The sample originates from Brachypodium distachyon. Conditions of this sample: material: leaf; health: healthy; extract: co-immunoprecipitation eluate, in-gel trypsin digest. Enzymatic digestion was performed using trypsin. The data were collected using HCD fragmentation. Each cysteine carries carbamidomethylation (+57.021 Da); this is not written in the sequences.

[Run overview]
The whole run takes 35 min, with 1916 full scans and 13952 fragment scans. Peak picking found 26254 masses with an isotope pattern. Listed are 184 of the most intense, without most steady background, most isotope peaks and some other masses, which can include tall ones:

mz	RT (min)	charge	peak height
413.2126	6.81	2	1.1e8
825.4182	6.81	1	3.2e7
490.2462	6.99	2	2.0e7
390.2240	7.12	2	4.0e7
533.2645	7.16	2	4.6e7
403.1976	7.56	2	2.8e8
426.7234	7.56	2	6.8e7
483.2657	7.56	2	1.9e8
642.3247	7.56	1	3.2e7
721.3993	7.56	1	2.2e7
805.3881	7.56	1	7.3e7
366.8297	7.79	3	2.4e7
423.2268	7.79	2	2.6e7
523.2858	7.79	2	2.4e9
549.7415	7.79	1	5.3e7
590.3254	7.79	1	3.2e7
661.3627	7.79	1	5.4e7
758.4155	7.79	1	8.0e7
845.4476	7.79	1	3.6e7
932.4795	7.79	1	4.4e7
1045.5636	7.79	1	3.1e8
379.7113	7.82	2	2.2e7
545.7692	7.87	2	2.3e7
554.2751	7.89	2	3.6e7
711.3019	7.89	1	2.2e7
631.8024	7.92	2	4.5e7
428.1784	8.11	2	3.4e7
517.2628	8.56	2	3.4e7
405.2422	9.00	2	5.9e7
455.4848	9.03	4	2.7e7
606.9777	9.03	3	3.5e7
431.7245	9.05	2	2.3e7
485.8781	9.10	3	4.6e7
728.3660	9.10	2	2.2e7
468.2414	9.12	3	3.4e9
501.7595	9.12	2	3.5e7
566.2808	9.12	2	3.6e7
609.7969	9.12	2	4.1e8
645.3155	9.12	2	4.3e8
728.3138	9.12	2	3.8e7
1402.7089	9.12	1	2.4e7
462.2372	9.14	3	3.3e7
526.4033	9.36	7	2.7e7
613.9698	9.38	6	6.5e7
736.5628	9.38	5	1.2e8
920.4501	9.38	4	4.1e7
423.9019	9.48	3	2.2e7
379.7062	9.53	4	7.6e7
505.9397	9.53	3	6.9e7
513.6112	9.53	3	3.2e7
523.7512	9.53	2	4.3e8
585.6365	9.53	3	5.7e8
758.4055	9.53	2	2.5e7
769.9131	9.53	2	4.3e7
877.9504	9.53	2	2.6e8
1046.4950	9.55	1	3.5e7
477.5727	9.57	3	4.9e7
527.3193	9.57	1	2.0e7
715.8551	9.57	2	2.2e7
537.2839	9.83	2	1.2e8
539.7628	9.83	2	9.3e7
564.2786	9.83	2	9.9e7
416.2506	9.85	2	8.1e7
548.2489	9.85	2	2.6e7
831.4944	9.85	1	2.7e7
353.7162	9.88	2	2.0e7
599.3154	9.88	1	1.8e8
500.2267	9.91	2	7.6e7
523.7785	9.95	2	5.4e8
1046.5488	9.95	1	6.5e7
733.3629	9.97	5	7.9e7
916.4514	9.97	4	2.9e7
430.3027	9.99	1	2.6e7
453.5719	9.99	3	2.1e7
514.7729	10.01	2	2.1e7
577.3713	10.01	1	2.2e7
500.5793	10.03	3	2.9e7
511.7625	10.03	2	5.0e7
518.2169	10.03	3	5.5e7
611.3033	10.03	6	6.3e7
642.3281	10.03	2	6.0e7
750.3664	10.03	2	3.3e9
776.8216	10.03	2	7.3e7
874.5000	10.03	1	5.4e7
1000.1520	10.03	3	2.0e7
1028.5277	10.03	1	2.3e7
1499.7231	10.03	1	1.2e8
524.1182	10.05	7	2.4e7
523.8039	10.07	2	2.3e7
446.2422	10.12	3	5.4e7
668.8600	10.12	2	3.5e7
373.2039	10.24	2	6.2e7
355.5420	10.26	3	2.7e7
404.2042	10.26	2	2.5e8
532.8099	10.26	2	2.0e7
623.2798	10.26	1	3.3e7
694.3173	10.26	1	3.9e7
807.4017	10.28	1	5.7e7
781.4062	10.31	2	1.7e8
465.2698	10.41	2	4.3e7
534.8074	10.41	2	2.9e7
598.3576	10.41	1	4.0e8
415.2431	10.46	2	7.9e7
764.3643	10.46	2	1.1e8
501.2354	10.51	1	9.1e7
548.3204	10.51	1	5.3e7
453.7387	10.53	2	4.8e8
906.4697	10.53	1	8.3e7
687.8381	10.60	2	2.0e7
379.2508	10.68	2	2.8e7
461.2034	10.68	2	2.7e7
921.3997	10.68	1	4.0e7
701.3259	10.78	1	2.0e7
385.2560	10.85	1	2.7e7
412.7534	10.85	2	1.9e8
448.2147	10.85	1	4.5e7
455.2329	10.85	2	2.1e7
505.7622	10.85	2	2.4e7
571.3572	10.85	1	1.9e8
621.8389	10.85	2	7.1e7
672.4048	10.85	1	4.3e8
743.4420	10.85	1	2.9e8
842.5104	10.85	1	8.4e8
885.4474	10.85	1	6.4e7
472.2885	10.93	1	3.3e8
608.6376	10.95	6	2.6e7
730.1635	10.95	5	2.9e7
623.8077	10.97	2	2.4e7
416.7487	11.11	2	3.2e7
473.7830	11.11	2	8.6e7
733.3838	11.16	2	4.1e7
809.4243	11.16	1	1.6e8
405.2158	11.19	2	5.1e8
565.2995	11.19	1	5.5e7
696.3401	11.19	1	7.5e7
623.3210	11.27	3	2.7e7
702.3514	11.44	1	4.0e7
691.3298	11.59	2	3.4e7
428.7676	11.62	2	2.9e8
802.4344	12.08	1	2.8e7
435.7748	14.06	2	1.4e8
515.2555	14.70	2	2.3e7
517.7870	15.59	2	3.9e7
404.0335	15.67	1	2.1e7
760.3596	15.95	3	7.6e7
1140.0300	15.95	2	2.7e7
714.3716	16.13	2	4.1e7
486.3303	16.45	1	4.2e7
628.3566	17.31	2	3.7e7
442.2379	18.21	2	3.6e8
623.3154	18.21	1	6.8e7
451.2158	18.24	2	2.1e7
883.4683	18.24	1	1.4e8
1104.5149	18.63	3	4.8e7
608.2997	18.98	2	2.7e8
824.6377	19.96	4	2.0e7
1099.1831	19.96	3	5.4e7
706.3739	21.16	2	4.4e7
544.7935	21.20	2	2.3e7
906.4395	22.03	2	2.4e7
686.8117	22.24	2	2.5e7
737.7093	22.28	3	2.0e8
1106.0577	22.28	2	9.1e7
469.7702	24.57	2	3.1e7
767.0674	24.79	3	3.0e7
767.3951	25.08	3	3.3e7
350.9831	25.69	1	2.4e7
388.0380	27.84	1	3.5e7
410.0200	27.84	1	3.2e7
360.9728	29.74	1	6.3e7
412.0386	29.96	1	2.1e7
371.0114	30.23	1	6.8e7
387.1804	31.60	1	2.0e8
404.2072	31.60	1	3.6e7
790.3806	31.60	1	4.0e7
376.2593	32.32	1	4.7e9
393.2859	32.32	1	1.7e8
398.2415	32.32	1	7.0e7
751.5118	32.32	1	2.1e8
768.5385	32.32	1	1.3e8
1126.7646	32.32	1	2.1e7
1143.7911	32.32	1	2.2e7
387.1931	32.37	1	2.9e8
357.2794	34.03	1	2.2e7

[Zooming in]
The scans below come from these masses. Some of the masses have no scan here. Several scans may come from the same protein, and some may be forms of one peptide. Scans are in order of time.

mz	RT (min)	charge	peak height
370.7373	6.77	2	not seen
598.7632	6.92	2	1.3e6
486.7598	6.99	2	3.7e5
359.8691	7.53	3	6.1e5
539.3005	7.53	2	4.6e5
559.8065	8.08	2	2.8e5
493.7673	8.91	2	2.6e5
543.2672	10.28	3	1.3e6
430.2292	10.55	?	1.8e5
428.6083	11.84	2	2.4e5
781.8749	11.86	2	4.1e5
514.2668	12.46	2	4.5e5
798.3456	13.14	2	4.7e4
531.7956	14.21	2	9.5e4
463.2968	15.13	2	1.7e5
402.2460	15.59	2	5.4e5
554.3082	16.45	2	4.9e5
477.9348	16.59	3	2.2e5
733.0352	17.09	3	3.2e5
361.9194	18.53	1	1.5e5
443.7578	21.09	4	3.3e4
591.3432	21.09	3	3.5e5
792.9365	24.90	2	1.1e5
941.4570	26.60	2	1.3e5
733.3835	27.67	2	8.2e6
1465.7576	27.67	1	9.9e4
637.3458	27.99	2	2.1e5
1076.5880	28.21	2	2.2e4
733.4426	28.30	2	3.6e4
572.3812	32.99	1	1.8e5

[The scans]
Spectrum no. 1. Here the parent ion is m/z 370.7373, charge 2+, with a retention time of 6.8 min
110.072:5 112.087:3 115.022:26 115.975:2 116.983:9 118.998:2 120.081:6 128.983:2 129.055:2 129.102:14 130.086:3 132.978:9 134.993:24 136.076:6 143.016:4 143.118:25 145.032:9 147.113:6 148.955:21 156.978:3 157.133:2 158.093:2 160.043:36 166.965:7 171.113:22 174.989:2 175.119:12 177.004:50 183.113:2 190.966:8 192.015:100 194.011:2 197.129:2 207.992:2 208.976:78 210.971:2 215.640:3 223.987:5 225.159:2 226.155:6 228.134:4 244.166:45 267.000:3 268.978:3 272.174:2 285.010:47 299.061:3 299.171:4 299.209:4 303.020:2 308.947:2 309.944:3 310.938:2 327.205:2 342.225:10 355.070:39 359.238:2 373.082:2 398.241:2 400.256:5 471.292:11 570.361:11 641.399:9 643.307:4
Leading candidate: VAVAGVPK
Estimated confidence: confident, 99%
What each peak is: 129.10 [y1-H2O], 130.09 [y1-NH3], 143.12 [a2], 147.11 [y1], 171.11 [b2], 226.16 [y2-H2O], 244.17 [y2], 398.24 [b5], 400.26 [y4], 471.29 [y5], 570.36 [y6], 641.40 [y7]

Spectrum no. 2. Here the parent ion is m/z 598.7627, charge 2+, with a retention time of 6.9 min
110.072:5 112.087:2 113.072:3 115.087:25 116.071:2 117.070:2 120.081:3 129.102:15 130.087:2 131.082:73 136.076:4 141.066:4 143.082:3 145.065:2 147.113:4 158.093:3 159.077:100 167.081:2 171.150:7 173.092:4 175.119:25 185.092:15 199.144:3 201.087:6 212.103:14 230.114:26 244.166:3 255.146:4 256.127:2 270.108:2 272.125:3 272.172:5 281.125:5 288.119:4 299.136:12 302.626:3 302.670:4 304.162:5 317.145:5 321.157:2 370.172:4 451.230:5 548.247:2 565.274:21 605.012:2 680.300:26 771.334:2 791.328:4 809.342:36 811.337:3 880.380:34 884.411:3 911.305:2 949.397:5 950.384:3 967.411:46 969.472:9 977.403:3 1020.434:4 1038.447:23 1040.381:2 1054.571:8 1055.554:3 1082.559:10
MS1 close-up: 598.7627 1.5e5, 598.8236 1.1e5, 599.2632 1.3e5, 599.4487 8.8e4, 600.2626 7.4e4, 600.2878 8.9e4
Leading candidate: SAASAEDNFER
Estimated confidence: confident, 99%
What each peak is: 112.09 [immonium R-NH3], 115.09 [internal AA-CO], 120.08 [immonium F], 131.08 [a2], 141.07 [b2-H2O], 143.08 [internal AA], 158.09 [y1-NH3], 159.08 [b2], 173.09 [internal AE-CO], 175.12 [y1], 201.09 [internal AE], 212.10 [b3-H2O], 230.11 [b3], 270.11 [internal SAE-H2O], 288.12 [internal SAE], 299.14 [b4-H2O], 304.16 [y2], 317.15 [b4], 370.17 [b5-H2O], 451.23 [y3], 548.25 [y4-NH3], 565.27 [y4], 680.30 [y5], 791.33 [y6-H2O], 809.34 [y6], 880.38 [y7], 949.40 [y8-H2O], 950.38 [y8-NH3], 967.41 [y8], 1020.43 [y9-H2O], 1038.45 [y9]

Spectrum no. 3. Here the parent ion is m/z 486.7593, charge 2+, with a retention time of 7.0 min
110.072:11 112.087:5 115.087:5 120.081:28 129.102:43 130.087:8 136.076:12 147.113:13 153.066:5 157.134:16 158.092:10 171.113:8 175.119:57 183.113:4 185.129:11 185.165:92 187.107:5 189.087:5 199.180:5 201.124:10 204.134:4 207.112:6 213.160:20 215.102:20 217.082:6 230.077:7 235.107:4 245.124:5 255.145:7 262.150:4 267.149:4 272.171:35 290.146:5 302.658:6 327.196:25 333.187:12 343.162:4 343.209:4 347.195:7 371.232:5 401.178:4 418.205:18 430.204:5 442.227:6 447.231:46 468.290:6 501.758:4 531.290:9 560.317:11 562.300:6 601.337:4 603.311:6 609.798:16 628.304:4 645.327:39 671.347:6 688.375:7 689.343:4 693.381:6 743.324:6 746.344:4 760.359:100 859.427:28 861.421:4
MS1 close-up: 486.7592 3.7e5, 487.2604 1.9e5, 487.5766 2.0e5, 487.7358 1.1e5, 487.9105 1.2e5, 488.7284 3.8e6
Leading candidate: IVDNIQDR
Estimated confidence: confident, 99%
What each peak is: 112.09 [immonium R-NH3], 158.09 [y1-NH3], 175.12 [y1], 185.17 [a2], 187.11 [internal VD-CO], 213.16 [b2], 215.10 [internal VD], 230.08 [internal DN], 290.15 [y2], 343.16 [internal DNI], 401.18 [y3-NH3], 418.21 [y3], 442.23 [b4], 531.29 [y4], 628.30 [y5-NH3], 645.33 [y5], 760.36 [y6], 859.43 [y7]
Likely also present: KIEYSM[Oxidation]QLNASR, 3+, precursor 485.92. Ions: 262.15 [y2], 333.19 [y3], 447.23 [y4], 560.32 [y5], 688.38 [y6]

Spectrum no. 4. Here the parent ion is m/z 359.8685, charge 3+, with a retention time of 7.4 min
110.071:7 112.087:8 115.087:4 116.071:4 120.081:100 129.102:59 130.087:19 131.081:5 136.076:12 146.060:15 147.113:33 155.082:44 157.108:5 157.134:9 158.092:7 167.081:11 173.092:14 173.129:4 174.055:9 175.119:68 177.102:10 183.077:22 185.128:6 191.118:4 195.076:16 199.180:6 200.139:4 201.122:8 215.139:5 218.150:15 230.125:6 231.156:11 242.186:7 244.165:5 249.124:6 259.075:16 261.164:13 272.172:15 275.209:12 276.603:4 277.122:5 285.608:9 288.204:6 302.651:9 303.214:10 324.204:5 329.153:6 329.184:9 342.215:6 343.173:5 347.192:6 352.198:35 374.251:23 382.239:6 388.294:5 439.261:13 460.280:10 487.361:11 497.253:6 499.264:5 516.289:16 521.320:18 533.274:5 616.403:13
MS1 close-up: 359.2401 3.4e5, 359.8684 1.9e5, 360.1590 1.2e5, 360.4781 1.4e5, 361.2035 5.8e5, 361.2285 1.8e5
Leading candidate: EAGGFEVIKK
Estimated confidence: confident, 99%
What each peak is: 120.08 [immonium F], 129.10 [y1-H2O], 130.09 [y1-NH3], 147.11 [y1], 173.09 [a2], 183.08 [b2-H2O], 275.21 [y2], 382.24 [y6^2+], 388.29 [y3], 439.26 [y8^2+], 487.36 [y4], 616.40 [y5]

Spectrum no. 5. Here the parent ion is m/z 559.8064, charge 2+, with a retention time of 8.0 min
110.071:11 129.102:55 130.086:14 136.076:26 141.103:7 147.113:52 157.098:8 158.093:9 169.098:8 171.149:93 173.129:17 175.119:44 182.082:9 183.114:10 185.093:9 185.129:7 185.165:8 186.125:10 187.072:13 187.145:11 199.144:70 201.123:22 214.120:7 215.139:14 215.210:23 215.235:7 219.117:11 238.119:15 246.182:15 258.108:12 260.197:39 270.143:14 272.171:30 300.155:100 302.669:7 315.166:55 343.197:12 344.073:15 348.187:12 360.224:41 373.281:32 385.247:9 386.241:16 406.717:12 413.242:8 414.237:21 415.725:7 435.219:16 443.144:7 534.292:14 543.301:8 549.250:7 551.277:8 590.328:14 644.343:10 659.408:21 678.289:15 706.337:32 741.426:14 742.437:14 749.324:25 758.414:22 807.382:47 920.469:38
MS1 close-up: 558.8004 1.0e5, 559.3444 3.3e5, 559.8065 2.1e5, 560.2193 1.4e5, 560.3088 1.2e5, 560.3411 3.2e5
Leading candidate: VVITGDVSNSK
Estimated confidence: confident, 99%
What each peak is: 129.10 [y1-H2O], 130.09 [y1-NH3], 147.11 [y1], 171.15 [a2], 199.14 [b2], 348.19 [y3], 435.22 [y4], 534.29 [y5], 706.34 [y7], 807.38 [y8], 920.47 [y9]

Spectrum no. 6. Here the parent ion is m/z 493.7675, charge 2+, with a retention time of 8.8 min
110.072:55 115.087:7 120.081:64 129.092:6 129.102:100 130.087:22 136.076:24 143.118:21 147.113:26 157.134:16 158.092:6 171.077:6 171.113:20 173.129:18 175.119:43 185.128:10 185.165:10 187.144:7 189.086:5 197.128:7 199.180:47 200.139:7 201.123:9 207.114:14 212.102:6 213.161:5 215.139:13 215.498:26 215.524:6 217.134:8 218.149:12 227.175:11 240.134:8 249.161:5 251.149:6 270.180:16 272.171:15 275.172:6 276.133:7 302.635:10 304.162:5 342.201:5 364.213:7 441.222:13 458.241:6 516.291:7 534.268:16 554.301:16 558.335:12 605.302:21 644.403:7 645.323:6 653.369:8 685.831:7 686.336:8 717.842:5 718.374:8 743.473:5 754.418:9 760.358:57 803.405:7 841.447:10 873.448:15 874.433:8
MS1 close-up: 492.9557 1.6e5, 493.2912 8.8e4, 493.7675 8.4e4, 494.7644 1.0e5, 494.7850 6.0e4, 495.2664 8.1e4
Leading candidate: LLDENQVR
Estimated confidence: confident, 99%
What each peak is: 158.09 [y1-NH3], 175.12 [y1], 199.18 [a2], 227.18 [b2], 342.20 [b3], 516.29 [y4], 645.32 [y5], 760.36 [y6], 873.45 [y7]

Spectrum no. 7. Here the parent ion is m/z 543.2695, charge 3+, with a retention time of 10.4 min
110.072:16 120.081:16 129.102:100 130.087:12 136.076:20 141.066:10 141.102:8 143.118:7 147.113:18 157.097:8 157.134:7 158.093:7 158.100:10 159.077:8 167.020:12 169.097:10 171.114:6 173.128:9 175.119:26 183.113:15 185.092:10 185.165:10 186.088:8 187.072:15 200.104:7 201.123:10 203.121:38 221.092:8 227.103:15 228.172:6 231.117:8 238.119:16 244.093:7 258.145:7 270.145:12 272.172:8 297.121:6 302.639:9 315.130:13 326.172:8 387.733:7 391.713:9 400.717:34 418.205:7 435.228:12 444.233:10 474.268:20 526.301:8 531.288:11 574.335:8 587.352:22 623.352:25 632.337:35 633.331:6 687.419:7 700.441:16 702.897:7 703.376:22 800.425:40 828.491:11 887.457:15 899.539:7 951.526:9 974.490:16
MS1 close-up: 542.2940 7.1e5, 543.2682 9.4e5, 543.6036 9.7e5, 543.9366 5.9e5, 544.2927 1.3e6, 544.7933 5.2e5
Leading candidate: MVNAEN[Deamidated]GSHLQATVR
Estimated confidence: possible, 45%
Other contenders: MVN[Deamidated]AENGSHLQATVR (unlikely, 10%); something else (possible, 45%)
The fragments leave the site open.
What each peak is, taking the likeliest candidate: 110.07 [immonium H], 158.09 [y1-NH3], 175.12 [y1], 203.12 [a2], 231.12 [b2], 574.34 [y5], 687.42 [y6]

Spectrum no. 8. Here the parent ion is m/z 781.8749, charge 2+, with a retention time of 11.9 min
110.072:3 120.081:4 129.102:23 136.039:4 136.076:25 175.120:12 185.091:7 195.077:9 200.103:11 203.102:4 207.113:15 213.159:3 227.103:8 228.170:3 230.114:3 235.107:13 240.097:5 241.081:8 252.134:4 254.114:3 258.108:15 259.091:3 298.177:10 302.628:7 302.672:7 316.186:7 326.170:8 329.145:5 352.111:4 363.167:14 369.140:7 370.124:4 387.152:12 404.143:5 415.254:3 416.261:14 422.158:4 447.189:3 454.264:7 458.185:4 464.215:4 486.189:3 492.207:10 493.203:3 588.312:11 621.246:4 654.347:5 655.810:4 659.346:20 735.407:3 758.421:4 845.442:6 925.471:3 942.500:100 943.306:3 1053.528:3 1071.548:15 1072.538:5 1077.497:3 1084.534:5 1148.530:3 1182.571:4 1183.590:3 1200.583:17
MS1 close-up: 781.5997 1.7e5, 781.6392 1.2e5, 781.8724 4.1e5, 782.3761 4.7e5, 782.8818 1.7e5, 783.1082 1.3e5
Leading candidate: YAQEEPSVAGDQLR
Estimated confidence: confident, 99%
What each peak is: 136.08 [immonium Y], 175.12 [y1], 185.09 [internal PS], 200.10 [internal AQ], 207.11 [a2], 227.10 [internal EP], 230.11 [internal QE-CO], 235.11 [b2], 240.10 [internal QE-H2O], 241.08 [internal EE-H2O], 258.11 [internal QE], 259.09 [internal EE], 329.15 [internal AQE], 363.17 [b3], 369.14 [internal QEE-H2O], 387.15 [internal QEE], 416.26 [y3], 458.19 [internal AQEE], 464.22 [a4], 492.21 [b4], 588.31 [y5], 621.25 [b5], 655.81 [y12-H2O^2+], 659.35 [y6], 758.42 [y7], 845.44 [y8], 925.47 [y9-NH3], 942.50 [y9], 1053.53 [y10-H2O], 1071.55 [y10], 1182.57 [y11-H2O], 1200.58 [y11]

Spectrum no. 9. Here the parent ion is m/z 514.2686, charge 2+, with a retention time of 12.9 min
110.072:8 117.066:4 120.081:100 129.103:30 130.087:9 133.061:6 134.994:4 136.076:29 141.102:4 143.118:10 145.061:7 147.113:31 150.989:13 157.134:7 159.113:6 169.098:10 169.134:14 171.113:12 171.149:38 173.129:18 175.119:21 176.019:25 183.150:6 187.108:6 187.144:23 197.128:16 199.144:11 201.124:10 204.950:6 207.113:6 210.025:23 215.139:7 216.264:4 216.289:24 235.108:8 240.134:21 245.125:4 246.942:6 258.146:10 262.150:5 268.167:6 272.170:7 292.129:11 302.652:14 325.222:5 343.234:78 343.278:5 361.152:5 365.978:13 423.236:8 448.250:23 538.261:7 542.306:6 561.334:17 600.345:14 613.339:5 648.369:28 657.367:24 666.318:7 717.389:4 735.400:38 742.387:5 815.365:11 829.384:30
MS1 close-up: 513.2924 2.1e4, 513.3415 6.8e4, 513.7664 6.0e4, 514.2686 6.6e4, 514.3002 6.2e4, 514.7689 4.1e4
Leading candidate: no peptide assigned
A peptide near this m/z would explain some peaks: SGFSSISVSR, 2+, precursor 513.77. Ions: 145.06 [b2], 175.12 [y1], 262.15 [y2], 292.13 [b3], 448.25 [y4], 561.33 [y5], 648.37 [y6], 735.40 [y7]

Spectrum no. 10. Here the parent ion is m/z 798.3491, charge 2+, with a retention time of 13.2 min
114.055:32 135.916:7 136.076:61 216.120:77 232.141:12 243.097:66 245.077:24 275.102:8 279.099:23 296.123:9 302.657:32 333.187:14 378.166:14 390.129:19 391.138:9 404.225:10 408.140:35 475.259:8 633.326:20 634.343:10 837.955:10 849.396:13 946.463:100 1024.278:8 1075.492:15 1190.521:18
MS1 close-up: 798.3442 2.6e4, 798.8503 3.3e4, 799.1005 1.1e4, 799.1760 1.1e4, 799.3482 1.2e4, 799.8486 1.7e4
Leading candidate: [Acetyl]-AEYDEPSEGTAATGR
Estimated confidence: confident, 99%
What each peak is: 114.06 [b1], 136.08 [immonium Y], 232.14 [y2], 243.10 [b2], 245.08 [internal DE], 279.10 [internal YD], 333.19 [y3], 378.17 [a3], 390.13 [internal EYD-H2O], 404.23 [y4], 408.14 [internal EYD], 475.26 [y5], 633.33 [y7], 849.40 [y9], 946.46 [y10], 1075.49 [y11], 1190.52 [y12]

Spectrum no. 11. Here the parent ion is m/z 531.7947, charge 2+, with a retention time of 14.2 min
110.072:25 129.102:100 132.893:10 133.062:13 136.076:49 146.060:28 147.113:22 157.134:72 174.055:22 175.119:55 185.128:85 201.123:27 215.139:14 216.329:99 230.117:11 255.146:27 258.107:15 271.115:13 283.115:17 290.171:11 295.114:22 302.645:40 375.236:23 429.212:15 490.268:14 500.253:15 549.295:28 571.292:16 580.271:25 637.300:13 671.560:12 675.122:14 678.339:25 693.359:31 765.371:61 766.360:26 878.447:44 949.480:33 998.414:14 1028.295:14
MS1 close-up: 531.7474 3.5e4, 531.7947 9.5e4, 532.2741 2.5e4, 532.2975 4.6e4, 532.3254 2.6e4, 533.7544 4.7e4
Leading candidate: IALSESSLSR
Estimated confidence: confident, 99%
What each peak is: 157.13 [a2], 175.12 [y1], 185.13 [b2], 375.24 [y3], 549.30 [y5], 678.34 [y6], 765.37 [y7], 878.45 [y8], 949.48 [y9]

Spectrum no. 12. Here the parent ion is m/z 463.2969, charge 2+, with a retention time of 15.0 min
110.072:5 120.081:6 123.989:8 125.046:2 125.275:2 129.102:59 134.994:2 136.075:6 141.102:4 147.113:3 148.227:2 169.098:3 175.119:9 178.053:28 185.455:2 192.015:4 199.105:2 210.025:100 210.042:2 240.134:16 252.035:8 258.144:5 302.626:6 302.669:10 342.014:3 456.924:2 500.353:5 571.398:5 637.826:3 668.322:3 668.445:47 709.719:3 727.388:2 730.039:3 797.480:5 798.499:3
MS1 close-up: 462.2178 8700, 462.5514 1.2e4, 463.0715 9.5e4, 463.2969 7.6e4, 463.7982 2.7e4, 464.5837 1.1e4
Leading candidate: KEALVPLR
Estimated confidence: possible, 40%
Other contenders: something else (possible, 60%)
What each peak is: 175.12 [y1], 240.13 [b2-H2O], 258.14 [b2], 668.45 [y6], 797.48 [y7]

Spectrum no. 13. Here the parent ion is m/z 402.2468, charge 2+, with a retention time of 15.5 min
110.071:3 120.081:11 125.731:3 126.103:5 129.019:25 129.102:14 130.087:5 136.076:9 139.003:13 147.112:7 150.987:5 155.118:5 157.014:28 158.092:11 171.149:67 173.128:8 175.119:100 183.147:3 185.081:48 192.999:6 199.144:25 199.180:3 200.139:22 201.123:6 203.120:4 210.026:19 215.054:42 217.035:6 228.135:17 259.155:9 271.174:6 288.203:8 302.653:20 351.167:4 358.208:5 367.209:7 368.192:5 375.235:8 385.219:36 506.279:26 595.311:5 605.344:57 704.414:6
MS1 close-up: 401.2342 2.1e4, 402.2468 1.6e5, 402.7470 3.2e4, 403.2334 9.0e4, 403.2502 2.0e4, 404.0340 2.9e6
Leading candidate: VVVMSLR
Estimated confidence: confident, 99%
What each peak is: 158.09 [y1-NH3], 171.15 [a2], 173.13 [internal SL-CO], 175.12 [y1], 199.14 [b2], 201.12 [internal SL], 271.17 [y2-NH3], 288.20 [y2], 358.21 [y3-NH3], 375.24 [y3], 506.28 [y4], 605.34 [y5], 704.41 [y6]

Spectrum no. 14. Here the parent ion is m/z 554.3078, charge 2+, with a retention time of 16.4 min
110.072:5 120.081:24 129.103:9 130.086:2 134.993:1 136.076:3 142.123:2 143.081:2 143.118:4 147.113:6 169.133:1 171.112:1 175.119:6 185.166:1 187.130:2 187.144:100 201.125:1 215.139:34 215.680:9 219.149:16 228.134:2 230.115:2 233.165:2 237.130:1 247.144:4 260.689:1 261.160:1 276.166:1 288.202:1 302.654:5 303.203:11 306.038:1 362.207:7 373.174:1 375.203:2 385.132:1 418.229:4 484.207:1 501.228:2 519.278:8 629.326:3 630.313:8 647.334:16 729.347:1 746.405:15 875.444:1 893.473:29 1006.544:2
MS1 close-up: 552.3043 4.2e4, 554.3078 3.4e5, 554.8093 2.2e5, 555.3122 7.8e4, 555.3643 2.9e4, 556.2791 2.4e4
Leading candidate: TLFVQTDGVK
Estimated confidence: confident, 99%
What each peak is: 120.08 [immonium F], 129.10 [y1-H2O], 130.09 [y1-NH3], 147.11 [y1], 187.14 [a2], 215.14 [b2], 219.15 [internal FV-CO], 228.13 [internal VQ], 230.12 [internal QT], 233.17 [internal LF-CO], 247.14 [internal FV], 261.16 [internal LF], 303.20 [y3], 362.21 [b3], 373.17 [internal TDGV], 375.20 [internal FVQ], 418.23 [y4], 519.28 [y5], 629.33 [y6-H2O], 630.31 [y6-NH3], 647.33 [y6], 746.41 [y7], 893.47 [y8]

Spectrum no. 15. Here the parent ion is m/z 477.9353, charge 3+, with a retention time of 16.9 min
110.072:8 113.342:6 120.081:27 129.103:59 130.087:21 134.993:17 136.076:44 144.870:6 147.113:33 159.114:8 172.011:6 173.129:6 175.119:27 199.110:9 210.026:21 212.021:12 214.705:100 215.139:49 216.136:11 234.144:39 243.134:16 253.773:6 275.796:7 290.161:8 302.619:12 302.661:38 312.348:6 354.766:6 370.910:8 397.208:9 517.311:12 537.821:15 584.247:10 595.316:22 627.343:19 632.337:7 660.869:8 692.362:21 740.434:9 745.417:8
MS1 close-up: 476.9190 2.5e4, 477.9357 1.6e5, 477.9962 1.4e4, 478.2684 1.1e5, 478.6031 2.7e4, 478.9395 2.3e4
Leading candidate: LEDLRIPPTYSK
Estimated confidence: confident, 99%
What each peak is: 129.10 [y1-H2O], 130.09 [y1-NH3], 136.08 [immonium Y], 147.11 [y1], 199.11 [y3^2+], 215.14 [a2], 216.14 [y2-H2O], 234.14 [y2], 243.13 [b2], 397.21 [y3], 537.82 [y9^2+], 595.32 [y5], 627.34 [b5], 692.36 [y6], 740.43 [b6]

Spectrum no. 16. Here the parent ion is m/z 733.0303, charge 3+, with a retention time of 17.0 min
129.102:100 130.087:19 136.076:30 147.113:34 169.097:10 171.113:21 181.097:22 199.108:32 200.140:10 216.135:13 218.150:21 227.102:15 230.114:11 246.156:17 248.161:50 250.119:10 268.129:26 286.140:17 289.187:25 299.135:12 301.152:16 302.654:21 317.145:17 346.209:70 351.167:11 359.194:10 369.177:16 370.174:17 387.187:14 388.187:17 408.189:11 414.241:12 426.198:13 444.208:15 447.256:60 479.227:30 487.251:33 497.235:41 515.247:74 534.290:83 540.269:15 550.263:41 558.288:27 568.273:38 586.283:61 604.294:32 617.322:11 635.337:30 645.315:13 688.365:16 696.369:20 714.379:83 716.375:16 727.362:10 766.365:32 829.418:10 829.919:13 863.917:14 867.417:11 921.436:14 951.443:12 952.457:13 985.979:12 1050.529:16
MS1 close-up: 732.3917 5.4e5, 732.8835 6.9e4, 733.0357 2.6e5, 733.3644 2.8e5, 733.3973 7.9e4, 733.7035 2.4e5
Leading candidate: AGVKDYRLTYYTPEYETK
Estimated confidence: probable, 90%
What each peak is: 129.10 [y1-H2O], 130.09 [y1-NH3], 136.08 [immonium Y], 147.11 [y1], 200.14 [a3], 248.16 [y2], 359.19 [y3-H2O], 540.27 [y4], 716.38 [b12^2+], 727.36 [precursor-NH3^3+], 766.37 [y6], 829.42 [b14^2+], 829.92 [b14^2+ M+1], 863.92 [y13^2+], 867.42 [y7], 921.44 [y14^2+]

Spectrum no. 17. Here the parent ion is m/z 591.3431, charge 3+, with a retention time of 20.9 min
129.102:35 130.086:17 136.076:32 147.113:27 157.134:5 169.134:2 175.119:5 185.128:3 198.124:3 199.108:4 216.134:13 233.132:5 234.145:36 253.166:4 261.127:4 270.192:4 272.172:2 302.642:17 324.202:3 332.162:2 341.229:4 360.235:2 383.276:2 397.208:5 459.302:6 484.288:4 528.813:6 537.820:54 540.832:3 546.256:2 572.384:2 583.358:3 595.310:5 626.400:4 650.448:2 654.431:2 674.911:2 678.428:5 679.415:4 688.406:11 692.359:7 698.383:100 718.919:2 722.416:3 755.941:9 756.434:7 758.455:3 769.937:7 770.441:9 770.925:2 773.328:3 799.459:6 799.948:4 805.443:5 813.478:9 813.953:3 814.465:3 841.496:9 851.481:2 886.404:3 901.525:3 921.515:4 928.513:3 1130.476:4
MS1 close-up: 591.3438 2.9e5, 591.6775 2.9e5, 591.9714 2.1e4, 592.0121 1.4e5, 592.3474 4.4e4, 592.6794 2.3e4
Compared with scan 15, this peptide measures about 340.22 Da heavier. The peaks in common include scan 15's y1, y2, y3, y3^2+, y5, y6 and y9^2+. Shifted by that mass: scan 15's b2 to 583.36 (b5 here).
Leading candidate: ALRLEDLRIPPTYSK
Estimated confidence: confident, 99%
What each peak is: 129.10 [y1-H2O], 130.09 [y1-NH3], 136.08 [immonium Y], 147.11 [y1], 157.13 [a2], 185.13 [b2], 199.11 [y3^2+], 216.13 [y2-H2O], 234.15 [y2], 270.19 [internal LR], 324.20 [b3-NH3], 341.23 [b3], 383.28 [internal LRL], 397.21 [y3], 484.29 [b8^2+], 528.81 [y9-H2O^2+], 537.82 [y9^2+], 540.83 [b9^2+], 546.26 [internal PPTYS], 583.36 [b5], 595.31 [y5], 688.41 [b12^2+], 692.36 [y6], 698.38 [b6], 769.94 [b13^2+], 770.44 [b13^2+ M+1], 805.44 [y7]

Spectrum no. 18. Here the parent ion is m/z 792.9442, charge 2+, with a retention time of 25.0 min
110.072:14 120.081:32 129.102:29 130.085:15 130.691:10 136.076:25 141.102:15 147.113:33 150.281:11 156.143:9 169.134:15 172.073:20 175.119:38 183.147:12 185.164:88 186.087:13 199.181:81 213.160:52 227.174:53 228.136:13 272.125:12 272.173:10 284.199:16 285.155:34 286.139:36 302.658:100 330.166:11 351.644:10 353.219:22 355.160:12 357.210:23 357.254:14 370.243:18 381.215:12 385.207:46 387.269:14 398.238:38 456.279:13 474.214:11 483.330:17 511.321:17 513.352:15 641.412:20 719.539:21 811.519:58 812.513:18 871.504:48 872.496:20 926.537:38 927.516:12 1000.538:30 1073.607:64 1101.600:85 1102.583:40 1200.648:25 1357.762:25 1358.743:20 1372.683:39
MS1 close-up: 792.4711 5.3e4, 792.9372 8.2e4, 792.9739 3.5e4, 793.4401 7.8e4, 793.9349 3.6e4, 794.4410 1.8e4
Leading candidate: VLGDVTEGNALEVLR
Estimated confidence: probable, 90%
What each peak is: 175.12 [y1], 185.16 [a2], 213.16 [b2], 272.13 [internal GDV], 286.14 [internal LGD], 330.17 [internal VTE], 357.21 [a4], 370.24 [y3-NH3], 385.21 [b4], 387.27 [y3], 871.50 [y8], 1000.54 [y9], 1101.60 [y10], 1200.65 [y11], 1372.68 [y13]

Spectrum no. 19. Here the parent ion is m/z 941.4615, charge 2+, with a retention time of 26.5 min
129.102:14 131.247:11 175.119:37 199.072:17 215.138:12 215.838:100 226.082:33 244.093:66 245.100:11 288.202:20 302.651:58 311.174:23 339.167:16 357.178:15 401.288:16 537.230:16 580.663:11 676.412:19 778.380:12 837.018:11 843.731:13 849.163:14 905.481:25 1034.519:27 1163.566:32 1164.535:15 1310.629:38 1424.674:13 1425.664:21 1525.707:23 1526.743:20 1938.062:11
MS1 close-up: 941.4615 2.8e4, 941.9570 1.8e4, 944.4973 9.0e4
Leading candidate: ENITNFEENDFQILR
Estimated confidence: confident, 99%
What each peak is: 175.12 [y1], 215.14 [internal IT], 226.08 [b2-H2O], 244.09 [b2], 288.20 [y2], 339.17 [b3-H2O], 357.18 [b3], 401.29 [y3], 676.41 [y5], 905.48 [y7], 1034.52 [y8], 1163.57 [y9], 1310.63 [y10], 1424.67 [y11], 1525.71 [y12]

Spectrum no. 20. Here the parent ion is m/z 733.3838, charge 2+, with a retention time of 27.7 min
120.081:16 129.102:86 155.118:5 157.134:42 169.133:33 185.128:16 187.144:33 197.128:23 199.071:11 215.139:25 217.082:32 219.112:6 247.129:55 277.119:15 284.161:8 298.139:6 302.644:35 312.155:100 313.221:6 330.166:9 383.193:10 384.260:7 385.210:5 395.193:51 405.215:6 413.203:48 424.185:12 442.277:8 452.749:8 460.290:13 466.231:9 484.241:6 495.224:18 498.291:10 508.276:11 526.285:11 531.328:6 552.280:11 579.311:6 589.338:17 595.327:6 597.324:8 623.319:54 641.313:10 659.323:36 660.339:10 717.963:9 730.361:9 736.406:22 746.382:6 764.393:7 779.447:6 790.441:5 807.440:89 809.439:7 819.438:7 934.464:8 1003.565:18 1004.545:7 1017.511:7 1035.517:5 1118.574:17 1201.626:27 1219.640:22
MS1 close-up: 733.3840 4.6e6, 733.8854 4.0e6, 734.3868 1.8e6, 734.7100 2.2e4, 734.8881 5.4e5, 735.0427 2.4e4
Leading candidate: AIKFEFAPVDTID
Estimated confidence: confident, 99%
What each peak is: 120.08 [immonium F], 157.13 [a2], 185.13 [b2], 247.13 [y2], 312.16 [internal PVD], 313.22 [b3], 330.17 [y3-H2O], 383.19 [internal APVD], 405.22 [internal KFE], 413.20 [internal PVDT], 424.19 [internal FEF], 442.28 [b4-H2O], 452.75 [b8^2+], 460.29 [b4], 495.22 [internal FEFA], 526.29 [internal PVDTI], 552.28 [internal KFEF], 589.34 [b5], 641.31 [y11^2+], 659.32 [y6], 730.36 [y7], 736.41 [b6], 779.45 [a7], 807.44 [b7], 1003.57 [b9], 1118.57 [b10], 1201.63 [b11-H2O], 1219.64 [b11]

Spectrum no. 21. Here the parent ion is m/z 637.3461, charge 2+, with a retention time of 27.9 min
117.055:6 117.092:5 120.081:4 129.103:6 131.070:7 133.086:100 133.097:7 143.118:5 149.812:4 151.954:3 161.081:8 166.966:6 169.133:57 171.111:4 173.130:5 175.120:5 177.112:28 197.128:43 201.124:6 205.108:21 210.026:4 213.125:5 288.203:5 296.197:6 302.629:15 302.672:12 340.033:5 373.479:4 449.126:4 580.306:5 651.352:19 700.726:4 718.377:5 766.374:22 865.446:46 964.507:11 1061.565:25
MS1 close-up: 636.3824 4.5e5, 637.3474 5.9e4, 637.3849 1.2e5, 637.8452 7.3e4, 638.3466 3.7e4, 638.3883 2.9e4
Leading candidate: [Acetyl]-AVPVVDAEYLR
Estimated confidence: confident, 99%
What each peak is: 175.12 [y1], 213.13 [b2], 288.20 [y2], 296.20 [internal VPV], 580.31 [y4], 651.35 [y5], 766.37 [y6], 865.45 [y7], 964.51 [y8], 1061.57 [y9]

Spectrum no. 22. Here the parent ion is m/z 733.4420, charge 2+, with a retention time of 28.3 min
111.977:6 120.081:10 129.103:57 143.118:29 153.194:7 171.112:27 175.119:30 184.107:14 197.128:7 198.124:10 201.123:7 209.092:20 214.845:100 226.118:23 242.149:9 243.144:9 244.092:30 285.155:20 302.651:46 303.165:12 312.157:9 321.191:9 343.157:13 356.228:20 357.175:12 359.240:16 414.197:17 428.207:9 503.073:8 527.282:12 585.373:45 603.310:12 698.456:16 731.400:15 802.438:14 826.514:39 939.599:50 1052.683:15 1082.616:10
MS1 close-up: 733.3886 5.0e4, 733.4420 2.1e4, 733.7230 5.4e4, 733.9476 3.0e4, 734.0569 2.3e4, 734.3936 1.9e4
Leading candidate: AVDQIIQIPTVLR
Estimated confidence: confident, 99%
What each peak is: 143.12 [a2], 171.11 [b2], 175.12 [y1], 357.18 [internal DQI], 414.20 [b4], 527.28 [b5], 585.37 [y5], 698.46 [y6], 826.51 [y7], 939.60 [y8], 1052.68 [y9]

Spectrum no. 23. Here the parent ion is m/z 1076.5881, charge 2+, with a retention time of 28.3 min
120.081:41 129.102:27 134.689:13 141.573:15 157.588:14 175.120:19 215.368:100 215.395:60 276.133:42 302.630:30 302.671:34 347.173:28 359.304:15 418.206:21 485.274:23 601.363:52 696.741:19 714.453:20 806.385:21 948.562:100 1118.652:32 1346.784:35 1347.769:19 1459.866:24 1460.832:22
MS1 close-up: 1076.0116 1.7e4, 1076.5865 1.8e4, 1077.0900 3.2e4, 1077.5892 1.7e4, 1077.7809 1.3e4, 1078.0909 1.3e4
Leading candidate: GAFAAQM[Oxidation]IDLGLPHIVQNLK
Estimated confidence: probable, 90%
What each peak is: 120.08 [immonium F], 129.10 [y1-H2O], 276.13 [b3], 347.17 [b4], 418.21 [b5], 485.27 [y4-NH3], 601.36 [y5], 714.45 [y6], 806.39 [b8], 948.56 [y8], 1118.65 [y10], 1346.78 [y12], 1459.87 [y13]

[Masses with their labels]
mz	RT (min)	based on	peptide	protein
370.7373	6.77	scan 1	VAVAGVPK	ATP-dependent 6-phosphofructokinase (I1HHF2)
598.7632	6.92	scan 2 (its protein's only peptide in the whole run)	SAASAEDNFER	Coatomer subunit epsilon (I1J1Q5) (rests on one peptide)
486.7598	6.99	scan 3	IVDNIQDR	ATP-dependent 6-phosphofructokinase (I1HHF2)
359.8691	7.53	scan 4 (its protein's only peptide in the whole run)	EAGGFEVIKK	Glutamine synthetase (I1H7X9) (rests on one peptide)
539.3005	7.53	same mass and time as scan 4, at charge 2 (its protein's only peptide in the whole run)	EAGGFEVIKK	Glutamine synthetase (I1H7X9) (rests on one peptide)
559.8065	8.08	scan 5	VVITGDVSNSK	2-isopropylmalate synthase (I1IUJ8)
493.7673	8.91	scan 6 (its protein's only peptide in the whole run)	LLDENQVR	Importin N-terminal domain-containing protein (I1GT38) (rests on one peptide)
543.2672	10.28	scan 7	MVNAEN[Deamidated]GSHLQATVR (only a guess)	starch synthase (I1J204), if the peptide is right
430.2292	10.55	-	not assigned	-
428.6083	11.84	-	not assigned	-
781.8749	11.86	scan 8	YAQEEPSVAGDQLR	starch synthase (I1J204)
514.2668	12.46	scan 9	not assigned	-
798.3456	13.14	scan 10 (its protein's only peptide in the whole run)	[Acetyl]-AEYDEPSEGTAATGR	Splicing factor U2af large subunit (I1ISV7) (rests on one peptide)
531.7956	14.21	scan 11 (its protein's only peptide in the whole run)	IALSESSLSR	Small-subunit processome Utp12 domain-containing protein (I1H6D2) (rests on one peptide)
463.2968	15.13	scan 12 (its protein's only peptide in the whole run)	KEALVPLR (only a guess)	TROVE domain-containing protein (I1GVM1), if the peptide is right (rests on one peptide)
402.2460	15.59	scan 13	VVVMSLR	Vacuolar proton pump subunit H (A0A0Q3GY51)
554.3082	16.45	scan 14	TLFVQTDGVK	Vacuolar proton pump subunit H (A0A0Q3GY51)
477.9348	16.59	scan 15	LEDLRIPPTYSK	rbcL
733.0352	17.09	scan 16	AGVKDYRLTYYTPEYETK	rbcL
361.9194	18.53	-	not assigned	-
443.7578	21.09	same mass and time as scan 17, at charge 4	ALRLEDLRIPPTYSK	rbcL
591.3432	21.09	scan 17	ALRLEDLRIPPTYSK	rbcL
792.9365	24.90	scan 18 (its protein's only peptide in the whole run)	VLGDVTEGNALEVLR	GMP synthase [glutamine-hydrolyzing] (I1I2T4) (rests on one peptide)
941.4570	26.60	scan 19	ENITNFEENDFQILR	Vacuolar proton pump subunit H (A0A0Q3GY51)
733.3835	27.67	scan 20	AIKFEFAPVDTID	rbcL
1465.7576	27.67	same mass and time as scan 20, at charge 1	AIKFEFAPVDTID	rbcL
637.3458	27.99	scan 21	[Acetyl]-AVPVVDAEYLR	L-ascorbate peroxidase (I1I9A3)
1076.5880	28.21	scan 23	GAFAAQM[Oxidation]IDLGLPHIVQNLK	Vacuolar proton pump subunit H (A0A0Q3GY51)
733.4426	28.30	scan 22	AVDQIIQIPTVLR	2-isopropylmalate synthase (I1IUJ8)
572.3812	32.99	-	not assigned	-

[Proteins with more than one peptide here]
- Scans 1 and 3: 2 peptides of ATP-dependent 6-phosphofructokinase (LOC100821809, I1HHF2). These scans cover residues 230-237 and 268-275 of its 553 residues.
- Scans 5 and 22: 2 peptides of 2-isopropylmalate synthase (LOC100832390, I1IUJ8). These scans cover residues 533-545 and 564-574 of its 633 residues.
- Scans 13, 14, 19 and 23: 4 peptides of Vacuolar proton pump subunit H (BRADI_1g25215v3, A0A0Q3GY51). These scans cover residues 260-269, 331-337, 343-362 and 418-432 of its 511 residues.
- Scans 15, 16, 17 and 20: 4 peptides of Ribulose bisphosphate carboxylase large chain (rbcL, B3TN59). These scans cover residues 15-32, 132-146 and 464-476 of its 476 residues.